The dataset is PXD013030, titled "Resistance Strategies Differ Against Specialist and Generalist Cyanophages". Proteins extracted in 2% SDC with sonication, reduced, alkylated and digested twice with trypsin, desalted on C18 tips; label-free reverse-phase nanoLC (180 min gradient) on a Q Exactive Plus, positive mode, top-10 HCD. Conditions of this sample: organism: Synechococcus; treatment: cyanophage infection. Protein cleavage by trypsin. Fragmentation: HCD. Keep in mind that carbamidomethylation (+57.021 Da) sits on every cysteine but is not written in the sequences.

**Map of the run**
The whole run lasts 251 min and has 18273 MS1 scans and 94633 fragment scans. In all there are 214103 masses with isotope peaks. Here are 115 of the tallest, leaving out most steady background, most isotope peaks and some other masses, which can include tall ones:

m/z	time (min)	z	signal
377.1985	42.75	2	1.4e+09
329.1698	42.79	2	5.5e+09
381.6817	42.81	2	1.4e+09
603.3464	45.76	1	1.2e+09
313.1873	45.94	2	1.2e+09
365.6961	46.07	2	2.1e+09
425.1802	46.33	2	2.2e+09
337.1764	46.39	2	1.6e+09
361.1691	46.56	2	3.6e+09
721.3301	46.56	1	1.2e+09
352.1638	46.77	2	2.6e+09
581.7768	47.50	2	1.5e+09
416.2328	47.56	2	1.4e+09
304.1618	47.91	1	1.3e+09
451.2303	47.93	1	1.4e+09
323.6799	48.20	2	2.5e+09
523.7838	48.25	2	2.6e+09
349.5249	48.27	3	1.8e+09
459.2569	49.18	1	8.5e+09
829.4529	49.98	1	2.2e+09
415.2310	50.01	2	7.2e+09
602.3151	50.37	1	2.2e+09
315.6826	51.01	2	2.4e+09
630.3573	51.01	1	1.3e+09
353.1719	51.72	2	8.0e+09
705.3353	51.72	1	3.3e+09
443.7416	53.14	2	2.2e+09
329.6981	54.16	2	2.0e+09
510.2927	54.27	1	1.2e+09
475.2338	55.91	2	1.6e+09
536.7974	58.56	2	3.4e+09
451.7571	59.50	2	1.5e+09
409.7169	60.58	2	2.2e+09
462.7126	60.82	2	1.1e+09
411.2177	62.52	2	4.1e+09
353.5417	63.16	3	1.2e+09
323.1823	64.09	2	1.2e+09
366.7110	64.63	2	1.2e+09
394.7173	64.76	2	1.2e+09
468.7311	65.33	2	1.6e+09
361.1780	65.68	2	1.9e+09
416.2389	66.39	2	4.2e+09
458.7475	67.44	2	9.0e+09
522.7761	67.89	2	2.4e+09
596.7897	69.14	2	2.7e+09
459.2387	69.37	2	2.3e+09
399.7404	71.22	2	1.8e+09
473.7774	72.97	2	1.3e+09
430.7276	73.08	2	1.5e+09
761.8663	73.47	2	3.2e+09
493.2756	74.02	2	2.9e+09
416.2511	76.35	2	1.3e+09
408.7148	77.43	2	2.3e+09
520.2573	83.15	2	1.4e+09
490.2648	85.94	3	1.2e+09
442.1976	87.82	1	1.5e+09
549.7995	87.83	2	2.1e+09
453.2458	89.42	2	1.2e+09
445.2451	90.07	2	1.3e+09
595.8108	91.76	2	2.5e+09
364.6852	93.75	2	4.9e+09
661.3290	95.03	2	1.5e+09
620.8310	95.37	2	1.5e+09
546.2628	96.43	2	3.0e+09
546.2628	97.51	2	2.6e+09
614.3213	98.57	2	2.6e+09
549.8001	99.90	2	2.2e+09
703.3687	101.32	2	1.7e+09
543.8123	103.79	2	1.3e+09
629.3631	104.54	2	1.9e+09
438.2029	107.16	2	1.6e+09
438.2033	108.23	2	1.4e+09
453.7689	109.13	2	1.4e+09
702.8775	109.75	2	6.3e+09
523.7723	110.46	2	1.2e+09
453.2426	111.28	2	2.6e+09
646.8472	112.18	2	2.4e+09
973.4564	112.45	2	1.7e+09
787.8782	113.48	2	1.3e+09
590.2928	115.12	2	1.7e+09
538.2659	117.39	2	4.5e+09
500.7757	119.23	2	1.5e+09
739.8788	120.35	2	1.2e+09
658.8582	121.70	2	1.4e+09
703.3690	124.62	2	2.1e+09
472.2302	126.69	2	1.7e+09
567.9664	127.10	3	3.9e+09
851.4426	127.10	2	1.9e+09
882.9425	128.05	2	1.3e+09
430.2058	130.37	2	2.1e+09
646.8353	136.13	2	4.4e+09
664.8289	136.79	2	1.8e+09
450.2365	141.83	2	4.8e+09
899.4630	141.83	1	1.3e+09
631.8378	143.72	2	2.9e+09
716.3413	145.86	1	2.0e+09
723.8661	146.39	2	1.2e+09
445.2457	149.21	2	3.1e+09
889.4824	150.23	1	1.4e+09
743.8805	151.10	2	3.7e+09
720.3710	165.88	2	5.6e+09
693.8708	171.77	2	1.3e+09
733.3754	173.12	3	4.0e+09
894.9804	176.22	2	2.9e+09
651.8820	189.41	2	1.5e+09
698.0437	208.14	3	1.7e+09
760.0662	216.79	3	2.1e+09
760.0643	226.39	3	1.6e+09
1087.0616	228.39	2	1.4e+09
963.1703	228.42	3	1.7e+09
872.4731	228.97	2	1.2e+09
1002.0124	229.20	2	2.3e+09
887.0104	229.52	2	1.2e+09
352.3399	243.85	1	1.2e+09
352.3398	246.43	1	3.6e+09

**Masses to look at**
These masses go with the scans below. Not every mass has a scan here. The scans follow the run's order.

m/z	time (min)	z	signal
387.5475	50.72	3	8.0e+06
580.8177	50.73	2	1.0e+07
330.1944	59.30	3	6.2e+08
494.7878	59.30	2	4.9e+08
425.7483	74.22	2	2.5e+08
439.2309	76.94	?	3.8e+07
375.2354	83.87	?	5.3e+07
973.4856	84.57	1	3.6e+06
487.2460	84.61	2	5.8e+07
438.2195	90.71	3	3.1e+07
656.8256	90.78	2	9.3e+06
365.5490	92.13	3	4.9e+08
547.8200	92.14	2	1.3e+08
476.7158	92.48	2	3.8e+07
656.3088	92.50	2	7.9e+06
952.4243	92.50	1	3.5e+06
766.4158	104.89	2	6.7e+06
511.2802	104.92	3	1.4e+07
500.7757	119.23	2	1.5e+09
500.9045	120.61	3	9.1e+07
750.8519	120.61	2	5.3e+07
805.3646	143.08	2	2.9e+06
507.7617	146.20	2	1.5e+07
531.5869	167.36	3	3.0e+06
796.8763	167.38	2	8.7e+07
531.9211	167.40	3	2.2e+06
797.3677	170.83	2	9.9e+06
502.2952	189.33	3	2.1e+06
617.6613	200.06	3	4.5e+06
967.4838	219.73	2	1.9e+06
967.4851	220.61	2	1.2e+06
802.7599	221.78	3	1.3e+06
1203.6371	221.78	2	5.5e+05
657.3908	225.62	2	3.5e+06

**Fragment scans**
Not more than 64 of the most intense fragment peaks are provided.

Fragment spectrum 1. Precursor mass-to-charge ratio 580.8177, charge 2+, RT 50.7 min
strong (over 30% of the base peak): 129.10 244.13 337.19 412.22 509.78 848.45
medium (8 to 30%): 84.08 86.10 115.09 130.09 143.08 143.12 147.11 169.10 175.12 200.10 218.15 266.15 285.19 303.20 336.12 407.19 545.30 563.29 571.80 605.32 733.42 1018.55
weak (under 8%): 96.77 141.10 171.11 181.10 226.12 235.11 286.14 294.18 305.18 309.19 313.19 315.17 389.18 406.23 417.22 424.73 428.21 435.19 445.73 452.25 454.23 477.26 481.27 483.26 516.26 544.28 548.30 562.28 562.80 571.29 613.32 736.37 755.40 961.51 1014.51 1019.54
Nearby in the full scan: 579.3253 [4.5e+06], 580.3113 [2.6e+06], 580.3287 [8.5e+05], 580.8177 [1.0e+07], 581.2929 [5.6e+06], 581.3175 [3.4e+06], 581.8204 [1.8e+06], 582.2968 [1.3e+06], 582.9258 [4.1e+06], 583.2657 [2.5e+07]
Peak identities: 84.08 (immonium K-NH3), 86.10 (immonium L/I), 115.09 (a(2)), 129.10 (y(1)-H2O), 130.09 (y(1)-NH3), 143.08 (b(2)), 143.12 (int(GI-CO)), 147.11 (y(1)), 171.11 (int(GI)), 200.10 (b(3)), 218.15 (y(2)), 244.13 (int(DK)), 285.19 (a(4)), 286.14 (int(GID)), 305.18 (y(3)), 313.19 (b(4)), 406.23 (y(4)), 424.73 (y(9)^2+), 428.21 (b(5)), 477.26 (y(5)), 481.27 (y(10)^2+), 509.78 (y(11)^2+), 545.30 (y(12)^2+), 548.30 (y(6)), 605.32 (y(7)), 613.32 (b(7)), 733.42 (y(8)), 755.40 (b(9)), 848.45 (y(9)), 1014.51 (b(12)), 1018.55 (y(11))
Peptide candidates: {"AAGIDKGAATSAK": "99%"}

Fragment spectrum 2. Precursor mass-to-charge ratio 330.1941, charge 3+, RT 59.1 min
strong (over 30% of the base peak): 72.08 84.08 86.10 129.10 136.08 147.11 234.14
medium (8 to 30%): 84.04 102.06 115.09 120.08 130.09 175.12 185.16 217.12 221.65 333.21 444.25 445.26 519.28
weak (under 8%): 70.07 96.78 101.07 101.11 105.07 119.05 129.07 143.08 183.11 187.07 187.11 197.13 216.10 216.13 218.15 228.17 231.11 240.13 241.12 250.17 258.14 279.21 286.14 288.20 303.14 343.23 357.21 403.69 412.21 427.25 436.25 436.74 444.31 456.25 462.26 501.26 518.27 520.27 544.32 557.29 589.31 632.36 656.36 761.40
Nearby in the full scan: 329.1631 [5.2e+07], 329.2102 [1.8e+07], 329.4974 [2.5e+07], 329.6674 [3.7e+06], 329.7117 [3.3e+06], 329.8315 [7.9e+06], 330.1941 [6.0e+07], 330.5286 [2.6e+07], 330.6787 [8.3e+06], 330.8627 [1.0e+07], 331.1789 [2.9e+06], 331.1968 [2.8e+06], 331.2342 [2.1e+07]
Peak identities: nothing assigned
Peptide candidates: no peptide assigned

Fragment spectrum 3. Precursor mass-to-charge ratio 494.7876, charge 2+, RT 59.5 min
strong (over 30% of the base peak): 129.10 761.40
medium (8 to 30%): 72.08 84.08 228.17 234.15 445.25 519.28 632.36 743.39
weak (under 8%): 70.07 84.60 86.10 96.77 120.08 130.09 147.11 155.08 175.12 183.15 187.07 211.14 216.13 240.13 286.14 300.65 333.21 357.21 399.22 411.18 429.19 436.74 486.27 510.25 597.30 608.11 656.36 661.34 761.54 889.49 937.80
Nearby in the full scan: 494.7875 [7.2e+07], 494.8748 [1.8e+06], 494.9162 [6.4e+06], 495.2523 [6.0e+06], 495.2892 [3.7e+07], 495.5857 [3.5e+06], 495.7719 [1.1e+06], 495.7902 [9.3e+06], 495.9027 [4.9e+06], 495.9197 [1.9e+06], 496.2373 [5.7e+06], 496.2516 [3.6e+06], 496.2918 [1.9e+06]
Peak identities: nothing assigned
Peptide candidates: no reliable match

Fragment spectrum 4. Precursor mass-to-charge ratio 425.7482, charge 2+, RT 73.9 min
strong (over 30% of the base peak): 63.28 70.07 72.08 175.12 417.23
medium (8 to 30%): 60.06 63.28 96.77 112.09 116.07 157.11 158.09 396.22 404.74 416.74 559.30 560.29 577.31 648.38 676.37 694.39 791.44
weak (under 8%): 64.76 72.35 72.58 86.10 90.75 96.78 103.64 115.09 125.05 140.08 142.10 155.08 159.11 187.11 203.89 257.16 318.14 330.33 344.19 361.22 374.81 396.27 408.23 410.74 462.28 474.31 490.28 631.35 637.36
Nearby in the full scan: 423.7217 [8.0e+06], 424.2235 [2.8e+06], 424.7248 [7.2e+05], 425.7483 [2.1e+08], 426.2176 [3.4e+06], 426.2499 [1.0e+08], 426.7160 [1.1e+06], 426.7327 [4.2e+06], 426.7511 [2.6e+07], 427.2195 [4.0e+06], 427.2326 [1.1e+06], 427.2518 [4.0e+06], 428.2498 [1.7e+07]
Peak identities: 72.08 (immonium V), 86.10 (immonium L/I), 112.09 (immonium R-NH3), 157.11 (y(1)-H2O), 158.09 (y(1)-NH3), 159.11 (int(SV-CO)), 175.12 (y(1)), 187.11 (int(SV)), 257.16 (y(2)-NH3), 344.19 (y(3)-NH3), 361.22 (y(3)), 416.74 (precursor-H2O^2+), 417.23 (precursor-NH3^2+), 462.28 (a(4)), 474.31 (y(4)), 490.28 (b(4)), 559.30 (b(5)-H2O), 560.29 (b(5)-NH3), 577.31 (b(5)), 637.36 (y(5)), 648.38 (a(6)), 676.37 (b(6)), 694.39 (y(6))
Peptide candidates: {"RGYLSVR": "99%"}

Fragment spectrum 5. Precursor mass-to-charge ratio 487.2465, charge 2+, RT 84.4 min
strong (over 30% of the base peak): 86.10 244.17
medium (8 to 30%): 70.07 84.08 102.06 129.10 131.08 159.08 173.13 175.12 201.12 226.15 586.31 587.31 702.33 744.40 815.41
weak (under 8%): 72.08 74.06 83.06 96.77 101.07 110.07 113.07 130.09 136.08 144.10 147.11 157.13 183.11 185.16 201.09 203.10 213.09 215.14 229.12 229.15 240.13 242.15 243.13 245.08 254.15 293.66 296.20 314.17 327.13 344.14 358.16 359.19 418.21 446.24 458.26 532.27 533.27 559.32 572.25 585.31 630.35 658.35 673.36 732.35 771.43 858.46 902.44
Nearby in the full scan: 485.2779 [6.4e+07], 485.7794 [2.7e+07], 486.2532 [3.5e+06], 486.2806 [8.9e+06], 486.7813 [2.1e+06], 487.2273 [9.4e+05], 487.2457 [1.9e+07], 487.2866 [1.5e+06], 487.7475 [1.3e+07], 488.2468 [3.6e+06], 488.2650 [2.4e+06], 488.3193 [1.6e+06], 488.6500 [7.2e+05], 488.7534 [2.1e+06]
Peak identities: 70.07 (immonium P), 72.08 (immonium V), 84.08 (immonium K-NH3), 86.10 (immonium L/I), 102.06 (immonium E), 129.10 (y(1)-H2O), 130.09 (y(1)-NH3), 131.08 (a(2)), 147.11 (y(1)), 159.08 (b(2)), 173.13 (int(SL-CO)), 183.11 (int(SL-H2O)), 201.12 (int(SL)), 213.09 (int(DP)), 226.15 (y(2)-H2O), 229.12 (int(LD)), 244.17 (y(2)), 245.08 (int(DE)), 254.15 (b(3)-H2O), 344.14 (int(DEV)), 358.16 (int(LDE)), 359.19 (y(3)), 458.26 (y(4)), 702.33 (y(6)), 815.41 (y(7)), 902.44 (y(8))
Peptide candidates: {"ASLDEVDPK": "99%"}

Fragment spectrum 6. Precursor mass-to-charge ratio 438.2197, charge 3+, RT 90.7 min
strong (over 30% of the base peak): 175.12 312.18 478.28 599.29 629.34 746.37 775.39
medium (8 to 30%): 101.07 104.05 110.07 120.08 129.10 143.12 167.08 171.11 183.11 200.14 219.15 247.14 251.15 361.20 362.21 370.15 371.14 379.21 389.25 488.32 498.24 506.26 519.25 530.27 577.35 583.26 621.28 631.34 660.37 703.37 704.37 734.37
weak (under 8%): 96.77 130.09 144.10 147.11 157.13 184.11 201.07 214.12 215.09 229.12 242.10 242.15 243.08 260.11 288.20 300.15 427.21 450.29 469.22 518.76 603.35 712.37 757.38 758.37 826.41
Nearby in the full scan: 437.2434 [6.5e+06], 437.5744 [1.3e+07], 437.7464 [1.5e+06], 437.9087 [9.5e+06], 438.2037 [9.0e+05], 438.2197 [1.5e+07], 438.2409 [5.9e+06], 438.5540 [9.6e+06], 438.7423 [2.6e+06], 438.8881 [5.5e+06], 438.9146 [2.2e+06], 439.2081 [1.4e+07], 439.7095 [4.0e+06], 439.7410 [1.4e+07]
Peak identities: 101.07 (a(1)), 104.05 (immonium M), 110.07 (immonium H), 175.12 (y(1)), 242.10 (b(2)-H2O), 243.08 (b(2)-NH3), 260.11 (b(2)), 300.15 (y(5)^2+), 312.18 (y(2)), 370.15 (b(3)-H2O), 371.14 (b(3)-NH3), 427.21 (y(3)), 469.22 (b(4)-H2O), 498.24 (y(4)), 518.76 (y(9)-NH3^2+), 583.26 (b(5)-H2O), 599.29 (y(5)), 712.37 (y(6)), 826.41 (y(7))
Peptide candidates: {"QMQVNLTADHR": "99%"}

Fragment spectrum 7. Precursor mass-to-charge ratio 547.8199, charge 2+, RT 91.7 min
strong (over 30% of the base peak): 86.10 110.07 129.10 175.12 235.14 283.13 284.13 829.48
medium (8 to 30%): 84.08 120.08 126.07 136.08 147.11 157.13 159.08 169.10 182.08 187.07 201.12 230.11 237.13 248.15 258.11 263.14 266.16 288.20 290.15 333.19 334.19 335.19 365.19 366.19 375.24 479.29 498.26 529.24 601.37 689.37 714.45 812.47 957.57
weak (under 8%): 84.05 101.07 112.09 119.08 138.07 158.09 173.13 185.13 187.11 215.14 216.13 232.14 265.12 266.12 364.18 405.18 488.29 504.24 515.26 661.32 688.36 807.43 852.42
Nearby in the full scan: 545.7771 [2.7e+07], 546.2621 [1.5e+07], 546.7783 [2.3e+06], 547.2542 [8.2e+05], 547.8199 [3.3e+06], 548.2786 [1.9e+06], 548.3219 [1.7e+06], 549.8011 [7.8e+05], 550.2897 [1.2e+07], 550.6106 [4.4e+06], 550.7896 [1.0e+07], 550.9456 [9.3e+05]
Peak identities: 84.05 (immonium E-H2O), 84.08 (immonium K-NH3), 86.10 (immonium L/I), 110.07 (immonium H), 112.09 (immonium R-NH3), 158.09 (y(1)-NH3), 175.12 (y(1)), 248.15 (b(2)-H2O), 266.16 (b(2)), 288.20 (y(2)), 479.29 (y(8)^2+), 488.29 (y(4)), 601.37 (y(5)), 714.45 (y(6)), 807.43 (b(7)), 829.48 (y(7)), 957.57 (y(8))
Peptide candidates: {"HKDLIAEIR": "99%"}

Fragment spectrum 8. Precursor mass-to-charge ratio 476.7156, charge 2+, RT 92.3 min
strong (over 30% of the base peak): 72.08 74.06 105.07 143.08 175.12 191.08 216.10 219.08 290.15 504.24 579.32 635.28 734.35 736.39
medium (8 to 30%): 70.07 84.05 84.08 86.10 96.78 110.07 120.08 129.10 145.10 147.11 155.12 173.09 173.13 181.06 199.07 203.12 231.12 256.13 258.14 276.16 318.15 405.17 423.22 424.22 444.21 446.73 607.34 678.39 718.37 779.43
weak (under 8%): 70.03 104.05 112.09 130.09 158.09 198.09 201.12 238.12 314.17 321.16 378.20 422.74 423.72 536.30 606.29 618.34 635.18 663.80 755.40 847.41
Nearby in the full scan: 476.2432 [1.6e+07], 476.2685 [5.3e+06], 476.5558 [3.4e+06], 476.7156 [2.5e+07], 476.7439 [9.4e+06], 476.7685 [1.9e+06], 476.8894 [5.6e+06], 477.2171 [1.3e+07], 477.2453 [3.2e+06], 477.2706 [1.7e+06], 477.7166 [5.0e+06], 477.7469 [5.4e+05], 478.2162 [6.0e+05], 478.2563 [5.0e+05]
Peak identities: 72.08 (immonium V), 104.05 (immonium M), 112.09 (immonium R-NH3), 158.09 (y(1)-NH3), 175.12 (y(1)), 191.08 (a(2)), 203.12 (int(MV-CO)), 219.08 (b(2)), 231.12 (int(MV)), 290.15 (y(2)), 318.15 (b(3)), 405.17 (y(3)), 504.24 (y(4)), 635.28 (y(5)), 734.35 (y(6))
Peptide candidates: {"SMVMVDDR": "95%"}

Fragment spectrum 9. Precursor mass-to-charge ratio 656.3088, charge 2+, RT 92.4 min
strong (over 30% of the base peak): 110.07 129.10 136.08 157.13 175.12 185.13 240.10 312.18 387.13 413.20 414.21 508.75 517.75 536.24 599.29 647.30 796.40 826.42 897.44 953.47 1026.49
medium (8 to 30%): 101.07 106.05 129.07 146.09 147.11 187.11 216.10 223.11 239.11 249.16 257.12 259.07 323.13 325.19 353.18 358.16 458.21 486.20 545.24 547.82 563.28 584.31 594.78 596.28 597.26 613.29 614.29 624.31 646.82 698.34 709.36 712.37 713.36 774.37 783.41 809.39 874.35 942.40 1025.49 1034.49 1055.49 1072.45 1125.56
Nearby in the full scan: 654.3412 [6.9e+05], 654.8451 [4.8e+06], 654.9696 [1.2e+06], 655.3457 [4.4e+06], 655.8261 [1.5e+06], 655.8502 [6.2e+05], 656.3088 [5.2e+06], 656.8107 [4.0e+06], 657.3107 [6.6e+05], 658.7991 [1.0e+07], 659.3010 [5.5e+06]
Compared with scan 6, the neutral mass is about 1.03 Da lighter. Shared peaks include that scan's y(1), y(2), y(5), y(6) and y(7). Shifted by that mass: that scan's b(2) to 259.07.
Peak identities: 101.07 (immonium Q), 110.07 (immonium H), 175.12 (y(1)), 259.07 (b(2)), 312.18 (y(2)), 323.13 (b(3)-CH4SO), 387.13 (b(3)), 458.21 (a(4)), 486.20 (b(4)), 599.29 (y(5)), 624.31 (precursor-CH4SO^2+), 647.30 (precursor-H2O^2+), 712.37 (y(6)), 809.39 (y(7)-NH3), 826.42 (y(7))
Peptide candidates: {"(pyro)-QM(ox)QVNLTADHR": "99%"}

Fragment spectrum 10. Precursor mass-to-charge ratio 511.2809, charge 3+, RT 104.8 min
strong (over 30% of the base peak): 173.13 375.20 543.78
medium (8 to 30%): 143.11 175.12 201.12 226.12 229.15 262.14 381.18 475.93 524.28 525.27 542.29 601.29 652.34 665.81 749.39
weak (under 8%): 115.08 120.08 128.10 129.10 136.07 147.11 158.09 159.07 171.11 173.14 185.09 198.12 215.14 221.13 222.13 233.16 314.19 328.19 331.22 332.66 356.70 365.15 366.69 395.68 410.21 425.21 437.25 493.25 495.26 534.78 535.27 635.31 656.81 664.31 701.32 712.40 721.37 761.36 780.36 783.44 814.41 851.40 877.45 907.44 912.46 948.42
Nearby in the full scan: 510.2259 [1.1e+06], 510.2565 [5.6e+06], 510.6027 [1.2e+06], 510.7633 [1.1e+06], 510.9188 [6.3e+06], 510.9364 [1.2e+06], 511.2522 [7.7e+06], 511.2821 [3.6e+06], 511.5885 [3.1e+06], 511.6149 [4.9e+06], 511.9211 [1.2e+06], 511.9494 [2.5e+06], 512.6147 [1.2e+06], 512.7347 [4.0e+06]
Peak identities: 226.12 (int(PQ)), 328.19 (b(6)^2+), 356.70 (b(7)^2+), 366.69 (y(6)-NH3^2+), 375.20 (y(6)^2+), 425.21 (y(3)), 524.28 (y(4)), 525.27 (b(5)-NH3), 542.29 (b(5)), 635.31 (y(5)-NH3), 652.34 (y(5)), 712.40 (b(7)), 749.39 (y(6)), 783.44 (b(8)), 877.45 (y(8))
Peptide candidates: {"KVEANIGAPQVSYR": "99%"}

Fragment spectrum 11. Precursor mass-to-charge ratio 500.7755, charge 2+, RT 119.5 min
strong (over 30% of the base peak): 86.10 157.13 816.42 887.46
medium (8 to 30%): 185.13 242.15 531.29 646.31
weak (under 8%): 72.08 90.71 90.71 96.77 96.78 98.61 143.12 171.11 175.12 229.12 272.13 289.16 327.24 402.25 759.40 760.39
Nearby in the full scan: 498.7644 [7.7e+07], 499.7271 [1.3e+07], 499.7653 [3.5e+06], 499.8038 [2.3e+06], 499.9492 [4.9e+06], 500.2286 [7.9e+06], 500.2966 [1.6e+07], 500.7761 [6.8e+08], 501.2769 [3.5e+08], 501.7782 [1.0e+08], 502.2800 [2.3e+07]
Peak identities: 86.10 (immonium L/I), 143.12 (int(GL-CO)), 157.13 (a(2)), 171.11 (int(GL)), 175.12 (y(1)), 185.13 (b(2)), 229.12 (int(LD)), 242.15 (b(3)), 272.13 (y(2)-NH3), 289.16 (y(2)), 402.25 (y(3)), 531.29 (y(4)), 646.31 (y(5)), 759.40 (y(6)), 816.42 (y(7)), 887.46 (y(8))
Peptide candidates: {"IAGLDEINR": "70%", "IAGIDEINR": "25%"}
Mass alone cannot separate the I and L versions.

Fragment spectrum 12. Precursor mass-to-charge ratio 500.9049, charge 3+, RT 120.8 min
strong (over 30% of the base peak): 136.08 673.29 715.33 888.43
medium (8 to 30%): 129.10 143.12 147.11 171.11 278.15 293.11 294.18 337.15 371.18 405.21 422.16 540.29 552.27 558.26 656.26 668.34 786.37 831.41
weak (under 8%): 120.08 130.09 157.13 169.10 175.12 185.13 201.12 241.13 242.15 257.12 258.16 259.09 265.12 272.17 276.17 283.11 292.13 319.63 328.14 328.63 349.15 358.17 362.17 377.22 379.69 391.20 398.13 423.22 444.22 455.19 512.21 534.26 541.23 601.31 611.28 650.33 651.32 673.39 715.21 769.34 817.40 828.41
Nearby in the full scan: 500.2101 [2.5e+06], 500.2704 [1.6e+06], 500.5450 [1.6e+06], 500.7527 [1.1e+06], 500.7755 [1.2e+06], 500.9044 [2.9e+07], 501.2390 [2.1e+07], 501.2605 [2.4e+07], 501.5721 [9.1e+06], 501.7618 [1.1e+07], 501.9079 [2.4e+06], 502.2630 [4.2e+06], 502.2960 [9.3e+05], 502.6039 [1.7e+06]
Peak identities: 120.08 (immonium F), 129.10 (y(1)-H2O), 130.09 (y(1)-NH3), 136.08 (immonium Y), 147.11 (y(1)), 241.13 (b(2)-NH3), 258.16 (b(2)), 259.09 (int(EE)), 265.12 (int(YE-CO)), 276.17 (y(2)-H2O), 293.11 (int(YE)), 294.18 (y(2)), 328.14 (b(6)-H2O^2+), 328.63 (b(6)-NH3^2+), 337.15 (b(6)^2+), 358.17 (y(5)^2+), 405.21 (y(3)-H2O), 422.16 (int(YEE)), 423.22 (y(3)), 444.22 (b(4)), 534.26 (y(4)-H2O), 552.27 (y(4)), 558.26 (b(5)), 656.26 (b(6)-NH3), 673.29 (b(6)), 715.33 (y(5)), 769.34 (b(7)-NH3), 786.37 (b(7)), 828.41 (y(6))
Peptide candidates: {"TREGNDLYEEFK": "99%"}

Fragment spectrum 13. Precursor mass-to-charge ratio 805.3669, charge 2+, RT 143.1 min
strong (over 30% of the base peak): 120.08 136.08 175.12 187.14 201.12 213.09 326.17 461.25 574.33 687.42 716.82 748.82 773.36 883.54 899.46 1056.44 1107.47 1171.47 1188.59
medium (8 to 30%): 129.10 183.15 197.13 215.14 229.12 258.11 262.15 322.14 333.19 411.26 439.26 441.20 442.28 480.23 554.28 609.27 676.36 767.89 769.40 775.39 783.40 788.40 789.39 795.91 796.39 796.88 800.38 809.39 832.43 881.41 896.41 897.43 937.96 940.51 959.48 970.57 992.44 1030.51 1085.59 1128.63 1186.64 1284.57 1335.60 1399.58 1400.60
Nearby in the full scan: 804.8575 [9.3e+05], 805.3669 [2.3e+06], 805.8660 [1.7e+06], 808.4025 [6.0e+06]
Peak identities: 175.12 (y(1)), 183.15 (a(2)), 326.17 (b(3)), 411.26 (a(4)), 439.26 (b(4)), 441.20 (int(PDLN(deam))), 480.23 (y(4)), 554.28 (b(5)), 609.27 (y(5)), 716.82 (y(13)-CH4SO^2+), 748.82 (y(13)^2+), 773.36 (precursor-CH4SO^2+), 896.41 (y(8)), 992.44 (y(9)-CH4SO), 1056.44 (y(9)), 1107.47 (y(10)-CH4SO), 1171.47 (y(10)), 1284.57 (y(11)), 1399.58 (y(12))
Peptide candidates: {"LPDLN(deam)CTSVESAM(ox)R": "99%"}

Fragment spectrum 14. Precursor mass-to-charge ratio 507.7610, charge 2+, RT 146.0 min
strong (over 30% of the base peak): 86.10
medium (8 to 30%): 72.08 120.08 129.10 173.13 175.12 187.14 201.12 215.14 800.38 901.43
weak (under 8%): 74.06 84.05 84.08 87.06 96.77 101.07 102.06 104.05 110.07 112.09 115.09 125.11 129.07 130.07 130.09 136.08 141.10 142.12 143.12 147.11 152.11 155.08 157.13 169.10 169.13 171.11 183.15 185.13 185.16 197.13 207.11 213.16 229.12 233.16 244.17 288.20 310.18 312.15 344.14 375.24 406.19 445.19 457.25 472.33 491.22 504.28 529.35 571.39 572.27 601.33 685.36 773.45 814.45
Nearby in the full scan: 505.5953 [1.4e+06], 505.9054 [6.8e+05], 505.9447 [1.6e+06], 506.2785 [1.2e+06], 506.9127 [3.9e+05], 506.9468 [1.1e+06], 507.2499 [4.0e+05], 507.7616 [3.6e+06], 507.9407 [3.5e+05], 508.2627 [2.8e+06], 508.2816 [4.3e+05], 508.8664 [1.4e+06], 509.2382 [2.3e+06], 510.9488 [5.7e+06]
Peak identities: 74.06 (immonium T), 84.08 (immonium K-NH3), 86.10 (immonium L/I), 120.08 (immonium F), 129.10 (y(1)-H2O), 130.09 (y(1)-NH3), 136.08 (immonium Y), 147.11 (y(1)), 187.14 (a(2)), 197.13 (b(2)-H2O), 201.12 (int(DL-CO)), 215.14 (b(2)), 229.12 (int(DL)), 310.18 (y(2)), 312.15 (b(3)-H2O), 344.14 (int(DLD)), 445.19 (int(TDLD)), 457.25 (y(3)), 491.22 (int(DLDF)), 572.27 (y(4)), 685.36 (y(5)), 800.38 (y(6)), 901.43 (y(7))
Peptide candidates: {"LTDLDFYK": "99%"}

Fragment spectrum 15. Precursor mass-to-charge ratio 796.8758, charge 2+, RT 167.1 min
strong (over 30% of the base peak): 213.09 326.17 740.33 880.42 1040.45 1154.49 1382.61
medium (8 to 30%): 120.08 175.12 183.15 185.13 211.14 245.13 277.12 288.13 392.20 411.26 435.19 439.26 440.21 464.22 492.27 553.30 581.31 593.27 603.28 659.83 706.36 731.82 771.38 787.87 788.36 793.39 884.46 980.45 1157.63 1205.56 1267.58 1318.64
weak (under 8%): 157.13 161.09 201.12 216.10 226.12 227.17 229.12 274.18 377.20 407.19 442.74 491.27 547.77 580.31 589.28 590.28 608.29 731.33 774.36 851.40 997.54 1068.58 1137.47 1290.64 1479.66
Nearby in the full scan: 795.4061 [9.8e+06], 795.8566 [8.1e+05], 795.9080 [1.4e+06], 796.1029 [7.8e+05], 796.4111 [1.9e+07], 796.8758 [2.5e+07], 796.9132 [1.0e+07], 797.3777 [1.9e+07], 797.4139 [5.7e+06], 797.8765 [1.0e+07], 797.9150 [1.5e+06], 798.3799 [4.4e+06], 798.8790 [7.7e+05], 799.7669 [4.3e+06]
Compared with scan 13, this peptide measures about 16.98 Da lighter. Shared peaks include that scan's b(3), b(4) and y(1). Moved by the same mass, divided by the ion's charge: that scan's y(10) to 1154.49, y(11) to 1267.58, y(12) to 1382.61, y(13)^2+ to 740.33.
Peak identities: 175.12 (y(1)), 183.15 (a(2)), 201.12 (int(DL-CO)), 211.14 (b(2)), 213.09 (int(PD)), 229.12 (int(DL)), 326.17 (b(3)), 377.20 (y(3)), 411.26 (a(4)), 439.26 (b(4)), 440.21 (int(PDLN)), 464.22 (y(4)), 553.30 (b(5)), 593.27 (y(5)), 731.33 (y(13)-H2O^2+), 731.82 (y(13)-NH3^2+), 740.33 (y(13)^2+), 787.87 (precursor-H2O^2+), 788.36 (precursor-NH3^2+), 880.42 (y(8)), 1040.45 (y(9)), 1137.47 (y(10)-NH3), 1154.49 (y(10)), 1267.58 (y(11)), 1382.61 (y(12)), 1479.66 (y(13))
Peptide candidates: {"LPDLNCTSVESAMR": "98%"}

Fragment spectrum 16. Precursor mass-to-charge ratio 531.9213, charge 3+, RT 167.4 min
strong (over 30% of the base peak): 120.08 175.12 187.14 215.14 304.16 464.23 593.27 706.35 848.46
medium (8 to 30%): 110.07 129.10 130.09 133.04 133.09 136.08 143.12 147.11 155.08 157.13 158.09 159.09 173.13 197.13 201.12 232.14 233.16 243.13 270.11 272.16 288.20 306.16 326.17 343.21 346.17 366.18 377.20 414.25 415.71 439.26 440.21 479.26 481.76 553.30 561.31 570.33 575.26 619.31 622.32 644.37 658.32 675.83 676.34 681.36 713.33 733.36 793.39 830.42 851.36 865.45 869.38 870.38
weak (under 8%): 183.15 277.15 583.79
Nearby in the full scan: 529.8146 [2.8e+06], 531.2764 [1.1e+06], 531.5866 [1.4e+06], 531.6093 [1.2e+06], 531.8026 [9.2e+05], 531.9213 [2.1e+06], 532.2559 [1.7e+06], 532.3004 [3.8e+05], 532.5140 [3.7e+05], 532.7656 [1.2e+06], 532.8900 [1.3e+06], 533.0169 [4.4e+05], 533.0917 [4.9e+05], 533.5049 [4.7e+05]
Peak identities: 133.04 (immonium C(cam)), 158.09 (y(1)-NH3), 175.12 (y(1)), 183.15 (a(2)), 306.16 (y(2)), 326.17 (b(3)), 377.20 (y(3)), 439.26 (b(4)), 464.23 (y(4)), 553.30 (b(5)), 575.26 (y(5)-H2O), 593.27 (y(5)), 713.33 (b(6))
Peptide candidates: {"LPDLNCTSVESAMR picked at isotope +1": "99%"}

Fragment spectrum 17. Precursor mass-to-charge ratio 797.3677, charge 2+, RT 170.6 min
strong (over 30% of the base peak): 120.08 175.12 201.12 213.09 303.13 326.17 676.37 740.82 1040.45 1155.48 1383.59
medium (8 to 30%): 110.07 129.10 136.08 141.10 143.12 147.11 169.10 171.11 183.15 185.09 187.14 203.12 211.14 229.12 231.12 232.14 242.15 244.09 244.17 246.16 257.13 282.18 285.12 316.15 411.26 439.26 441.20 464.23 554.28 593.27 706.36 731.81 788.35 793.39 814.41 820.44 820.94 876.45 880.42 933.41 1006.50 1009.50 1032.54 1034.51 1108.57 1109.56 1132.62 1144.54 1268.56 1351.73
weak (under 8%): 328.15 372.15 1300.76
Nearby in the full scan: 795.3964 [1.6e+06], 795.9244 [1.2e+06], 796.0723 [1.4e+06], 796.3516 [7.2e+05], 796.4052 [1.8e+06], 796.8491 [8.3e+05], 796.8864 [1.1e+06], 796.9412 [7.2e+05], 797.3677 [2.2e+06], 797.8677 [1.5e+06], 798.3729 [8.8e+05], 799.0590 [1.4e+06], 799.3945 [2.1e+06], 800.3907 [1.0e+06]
Compared with scan 15, this peptide measures about 0.98 Da heavier. Recurring here: scan 15's b(2), b(3), b(4), y(1), y(4), y(5), y(8) and y(9). Shifted by that mass, divided by the ion's charge: that scan's b(5) to 554.28, y(10) to 1155.48, y(11) to 1268.56, y(12) to 1383.59, y(13)^2+ to 740.82.
Peak identities: 175.12 (y(1)), 183.15 (a(2)), 211.14 (b(2)), 316.15 (int(SVE)), 326.17 (b(3)), 439.26 (b(4)), 441.20 (int(PDLN(deam))), 464.23 (y(4)), 554.28 (b(5)), 593.27 (y(5)), 731.81 (y(13)-H2O^2+), 740.82 (y(13)^2+), 880.42 (y(8)), 1040.45 (y(9)), 1155.48 (y(10)), 1268.56 (y(11)), 1383.59 (y(12))
Peptide candidates: {"LPDLN(deam)CTSVESAMR": "98%"}

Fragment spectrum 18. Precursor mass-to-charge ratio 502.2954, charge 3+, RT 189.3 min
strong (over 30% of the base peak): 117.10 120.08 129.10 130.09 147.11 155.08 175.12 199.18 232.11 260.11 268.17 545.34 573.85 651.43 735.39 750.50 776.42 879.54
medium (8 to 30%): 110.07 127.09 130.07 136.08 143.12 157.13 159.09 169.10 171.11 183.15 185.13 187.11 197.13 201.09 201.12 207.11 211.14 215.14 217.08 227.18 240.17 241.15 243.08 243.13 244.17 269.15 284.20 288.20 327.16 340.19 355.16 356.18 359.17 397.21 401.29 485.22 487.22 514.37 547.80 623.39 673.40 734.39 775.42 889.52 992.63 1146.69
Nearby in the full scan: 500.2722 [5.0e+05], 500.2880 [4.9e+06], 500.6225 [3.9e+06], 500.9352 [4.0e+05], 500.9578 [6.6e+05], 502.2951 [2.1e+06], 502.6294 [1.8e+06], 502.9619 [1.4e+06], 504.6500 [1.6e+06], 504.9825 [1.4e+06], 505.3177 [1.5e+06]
Peak identities: 110.07 (immonium H), 175.12 (y(1)), 232.11 (a(2)), 260.11 (b(2)), 268.17 (int(GPL)), 288.20 (y(2)), 340.19 (int(PLE)), 401.29 (y(3)), 514.37 (y(4)), 545.34 (y(9)^2+), 573.85 (y(10)^2+), 623.39 (y(11)^2+), 651.43 (y(5)), 750.50 (y(6)), 879.54 (y(7)), 992.63 (y(8)), 1146.69 (y(10))
Peptide candidates: {"VCVGPLEVHLLLR": "99%"}

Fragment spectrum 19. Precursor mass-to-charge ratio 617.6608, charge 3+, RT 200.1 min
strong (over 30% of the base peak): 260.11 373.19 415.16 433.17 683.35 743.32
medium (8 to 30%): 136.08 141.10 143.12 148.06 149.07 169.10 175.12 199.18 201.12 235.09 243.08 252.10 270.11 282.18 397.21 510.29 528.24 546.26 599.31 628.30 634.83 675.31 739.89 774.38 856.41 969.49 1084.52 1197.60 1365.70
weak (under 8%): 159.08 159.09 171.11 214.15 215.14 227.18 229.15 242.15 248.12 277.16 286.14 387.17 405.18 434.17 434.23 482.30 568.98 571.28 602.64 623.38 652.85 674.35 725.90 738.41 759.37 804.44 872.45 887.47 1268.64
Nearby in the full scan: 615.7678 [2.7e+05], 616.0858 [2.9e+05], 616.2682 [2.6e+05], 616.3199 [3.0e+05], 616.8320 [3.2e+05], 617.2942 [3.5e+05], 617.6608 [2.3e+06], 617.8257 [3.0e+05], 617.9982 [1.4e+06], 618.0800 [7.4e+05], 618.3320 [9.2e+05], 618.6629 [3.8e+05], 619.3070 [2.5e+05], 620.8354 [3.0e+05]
Peak identities: nothing assigned
Peptide candidates: no reliable match

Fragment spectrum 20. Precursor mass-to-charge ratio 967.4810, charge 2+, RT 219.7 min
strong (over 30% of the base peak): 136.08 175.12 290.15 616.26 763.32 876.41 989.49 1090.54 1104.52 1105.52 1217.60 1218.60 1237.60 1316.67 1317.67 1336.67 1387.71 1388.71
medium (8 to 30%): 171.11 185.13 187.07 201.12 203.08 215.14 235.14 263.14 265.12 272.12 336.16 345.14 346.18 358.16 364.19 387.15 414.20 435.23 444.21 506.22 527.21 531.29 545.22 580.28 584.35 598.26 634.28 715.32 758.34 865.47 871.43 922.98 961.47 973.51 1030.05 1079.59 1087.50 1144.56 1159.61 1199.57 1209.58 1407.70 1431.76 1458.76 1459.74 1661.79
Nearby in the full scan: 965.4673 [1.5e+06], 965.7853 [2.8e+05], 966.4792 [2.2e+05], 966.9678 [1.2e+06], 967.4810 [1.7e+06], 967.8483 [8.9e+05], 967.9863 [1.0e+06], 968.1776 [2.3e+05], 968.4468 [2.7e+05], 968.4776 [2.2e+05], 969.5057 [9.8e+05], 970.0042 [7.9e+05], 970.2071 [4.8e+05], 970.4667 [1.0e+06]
Peak identities: 136.08 (immonium Y), 175.12 (y(1)), 235.14 (a(2)), 263.14 (b(2)), 290.15 (y(2)), 336.16 (int(TYA)), 346.18 (b(3)-H2O), 358.16 (int(LED)), 364.19 (b(3)), 435.23 (int(VTYA)), 444.21 (y(8)-NH3^2+), 580.28 (b(5)-H2O), 961.47 (y(9)), 973.51 (b(8)), 1237.60 (y(11)), 1336.67 (y(12)), 1407.70 (y(13))
Peptide candidates: {"YVTYAVYLGDASVLEDR": "99%"}

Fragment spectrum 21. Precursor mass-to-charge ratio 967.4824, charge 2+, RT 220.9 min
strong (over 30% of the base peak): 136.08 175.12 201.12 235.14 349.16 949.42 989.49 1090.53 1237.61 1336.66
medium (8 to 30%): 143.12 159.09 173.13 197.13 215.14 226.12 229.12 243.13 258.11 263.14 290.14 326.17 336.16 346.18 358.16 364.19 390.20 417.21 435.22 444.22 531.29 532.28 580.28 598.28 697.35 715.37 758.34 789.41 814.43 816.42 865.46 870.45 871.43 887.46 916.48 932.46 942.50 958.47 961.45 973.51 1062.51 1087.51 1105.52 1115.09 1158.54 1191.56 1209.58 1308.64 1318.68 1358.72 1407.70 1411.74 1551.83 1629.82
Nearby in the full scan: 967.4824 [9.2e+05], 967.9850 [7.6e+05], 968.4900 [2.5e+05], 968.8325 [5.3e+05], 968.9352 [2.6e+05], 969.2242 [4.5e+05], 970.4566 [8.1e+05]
The same precursor as scan 20. The peaks in common include scan 20's b(3), b(8), y(1), y(2), y(9), y(11), y(12) and y(13).
Peak identities: 136.08 (immonium Y), 175.12 (y(1)), 235.14 (a(2)), 263.14 (b(2)), 290.14 (y(2)), 336.16 (int(TYA)), 346.18 (b(3)-H2O), 364.19 (b(3)), 435.22 (int(VTYA)), 532.28 (y(4)), 580.28 (b(5)-H2O), 598.28 (b(5)), 697.35 (b(6)), 789.41 (y(7)), 958.47 (precursor-H2O^2+), 961.45 (y(9)), 973.51 (b(8)), 1237.61 (y(11)), 1318.68 (y(12)-H2O), 1336.66 (y(12)), 1407.70 (y(13))
Peptide candidates: {"YVTYAVYLGDASVLEDR": "99%"}

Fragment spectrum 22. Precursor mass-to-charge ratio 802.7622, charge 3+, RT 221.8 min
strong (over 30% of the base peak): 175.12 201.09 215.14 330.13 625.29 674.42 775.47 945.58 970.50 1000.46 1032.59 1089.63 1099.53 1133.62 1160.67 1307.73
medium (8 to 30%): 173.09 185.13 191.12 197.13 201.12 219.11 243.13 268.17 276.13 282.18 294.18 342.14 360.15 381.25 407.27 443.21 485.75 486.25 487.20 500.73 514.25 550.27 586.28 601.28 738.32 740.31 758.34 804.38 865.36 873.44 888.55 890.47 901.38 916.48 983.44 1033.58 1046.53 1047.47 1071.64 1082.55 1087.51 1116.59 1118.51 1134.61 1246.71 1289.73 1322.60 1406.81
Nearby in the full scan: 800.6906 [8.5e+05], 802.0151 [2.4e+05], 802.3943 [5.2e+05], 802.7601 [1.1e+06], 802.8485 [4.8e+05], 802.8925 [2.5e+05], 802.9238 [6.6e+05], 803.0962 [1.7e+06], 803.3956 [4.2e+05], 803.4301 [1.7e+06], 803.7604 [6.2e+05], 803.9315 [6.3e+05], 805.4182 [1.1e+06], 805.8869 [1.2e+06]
Peak identities: 173.09 (a(2)), 185.13 (int(LA)), 191.12 (int(FA-CO)), 197.13 (int(IT-H2O)), 201.09 (b(2)), 215.14 (int(IT)), 219.11 (int(FA)), 243.13 (int(EL)), 268.17 (int(PGL)), 276.13 (int(FAG)), 294.18 (y(2)), 330.13 (b(3)), 381.25 (int(PGLL)), 407.27 (y(3)), 443.21 (b(4)), 486.25 (a(5)), 514.25 (b(5)), 601.28 (b(6)), 674.42 (y(6)), 775.47 (y(7)), 888.55 (y(8)), 901.38 (b(9)), 945.58 (y(9)), 983.44 (b(10)-NH3), 1000.46 (b(10)), 1032.59 (y(10)), 1089.63 (y(11)), 1099.53 (b(11)), 1160.67 (y(12)), 1289.73 (y(13)-H2O), 1307.73 (y(13)), 1406.81 (y(14))
Peptide candidates: {"AEELASGENVVFAGSGITPGLLFK": "99%"}

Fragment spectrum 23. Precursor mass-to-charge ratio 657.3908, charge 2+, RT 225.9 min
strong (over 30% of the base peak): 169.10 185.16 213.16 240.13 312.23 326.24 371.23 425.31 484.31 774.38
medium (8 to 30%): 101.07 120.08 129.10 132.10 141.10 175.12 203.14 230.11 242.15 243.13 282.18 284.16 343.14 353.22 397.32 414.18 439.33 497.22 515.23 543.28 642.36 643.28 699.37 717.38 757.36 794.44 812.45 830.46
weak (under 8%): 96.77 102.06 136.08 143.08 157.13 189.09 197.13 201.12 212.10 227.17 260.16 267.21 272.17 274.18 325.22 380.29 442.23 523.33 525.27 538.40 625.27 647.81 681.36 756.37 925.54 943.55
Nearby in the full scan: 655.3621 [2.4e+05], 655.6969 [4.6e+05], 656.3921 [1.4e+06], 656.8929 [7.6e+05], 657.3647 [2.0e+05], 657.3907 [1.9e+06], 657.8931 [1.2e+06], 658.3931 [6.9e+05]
Peak identities: 132.10 (y(1)), 189.09 (b(2)), 203.14 (y(2)), 240.13 (int(PAA)), 274.18 (y(3)), 282.18 (int(LPA)), 284.16 (b(3)-H2O), 353.22 (y(4)-H2O), 371.23 (y(4)), 484.31 (y(5)), 543.28 (b(6)-H2O), 699.37 (b(8)-H2O), 717.38 (b(8)), 812.45 (b(9)-H2O), 830.46 (b(9)), 925.54 (b(10)-H2O), 943.55 (b(10))
Peptide candidates: {"TSITSAVGLLPAAL": "99%"}

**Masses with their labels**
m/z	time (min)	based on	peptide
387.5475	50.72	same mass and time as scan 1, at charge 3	AAGIDKGAATSAK
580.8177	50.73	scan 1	AAGIDKGAATSAK
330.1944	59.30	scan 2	unlabelled
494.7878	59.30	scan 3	unlabelled
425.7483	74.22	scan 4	RGYLSVR
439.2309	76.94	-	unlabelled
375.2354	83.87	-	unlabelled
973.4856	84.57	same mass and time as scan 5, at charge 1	ASLDEVDPK
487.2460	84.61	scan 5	ASLDEVDPK
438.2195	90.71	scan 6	QMQVNLTADHR
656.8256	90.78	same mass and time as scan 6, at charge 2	QMQVNLTADHR
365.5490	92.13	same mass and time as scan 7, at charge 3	HKDLIAEIR
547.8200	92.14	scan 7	HKDLIAEIR
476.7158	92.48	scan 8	SMVMVDDR
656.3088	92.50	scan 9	(pyro)-QM(ox)QVNLTADHR
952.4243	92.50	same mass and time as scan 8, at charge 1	SMVMVDDR
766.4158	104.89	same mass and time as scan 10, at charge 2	KVEANIGAPQVSYR
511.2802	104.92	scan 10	KVEANIGAPQVSYR
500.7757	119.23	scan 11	IAGLDEINR (I or L uncertain)
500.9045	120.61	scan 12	TREGNDLYEEFK
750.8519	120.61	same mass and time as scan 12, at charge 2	TREGNDLYEEFK
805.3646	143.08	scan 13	LPDLN(deam)CTSVESAM(ox)R
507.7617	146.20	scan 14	LTDLDFYK
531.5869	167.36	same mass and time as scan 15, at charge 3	LPDLNCTSVESAMR
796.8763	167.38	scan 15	LPDLNCTSVESAMR
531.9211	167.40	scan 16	LPDLNCTSVESAMR picked at isotope +1
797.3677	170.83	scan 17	LPDLN(deam)CTSVESAMR
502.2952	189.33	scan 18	VCVGPLEVHLLLR
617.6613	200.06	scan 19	unlabelled
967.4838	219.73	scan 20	YVTYAVYLGDASVLEDR
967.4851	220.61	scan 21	YVTYAVYLGDASVLEDR
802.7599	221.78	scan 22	AEELASGENVVFAGSGITPGLLFK
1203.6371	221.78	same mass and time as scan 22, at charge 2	AEELASGENVVFAGSGITPGLLFK
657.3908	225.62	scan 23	TSITSAVGLLPAAL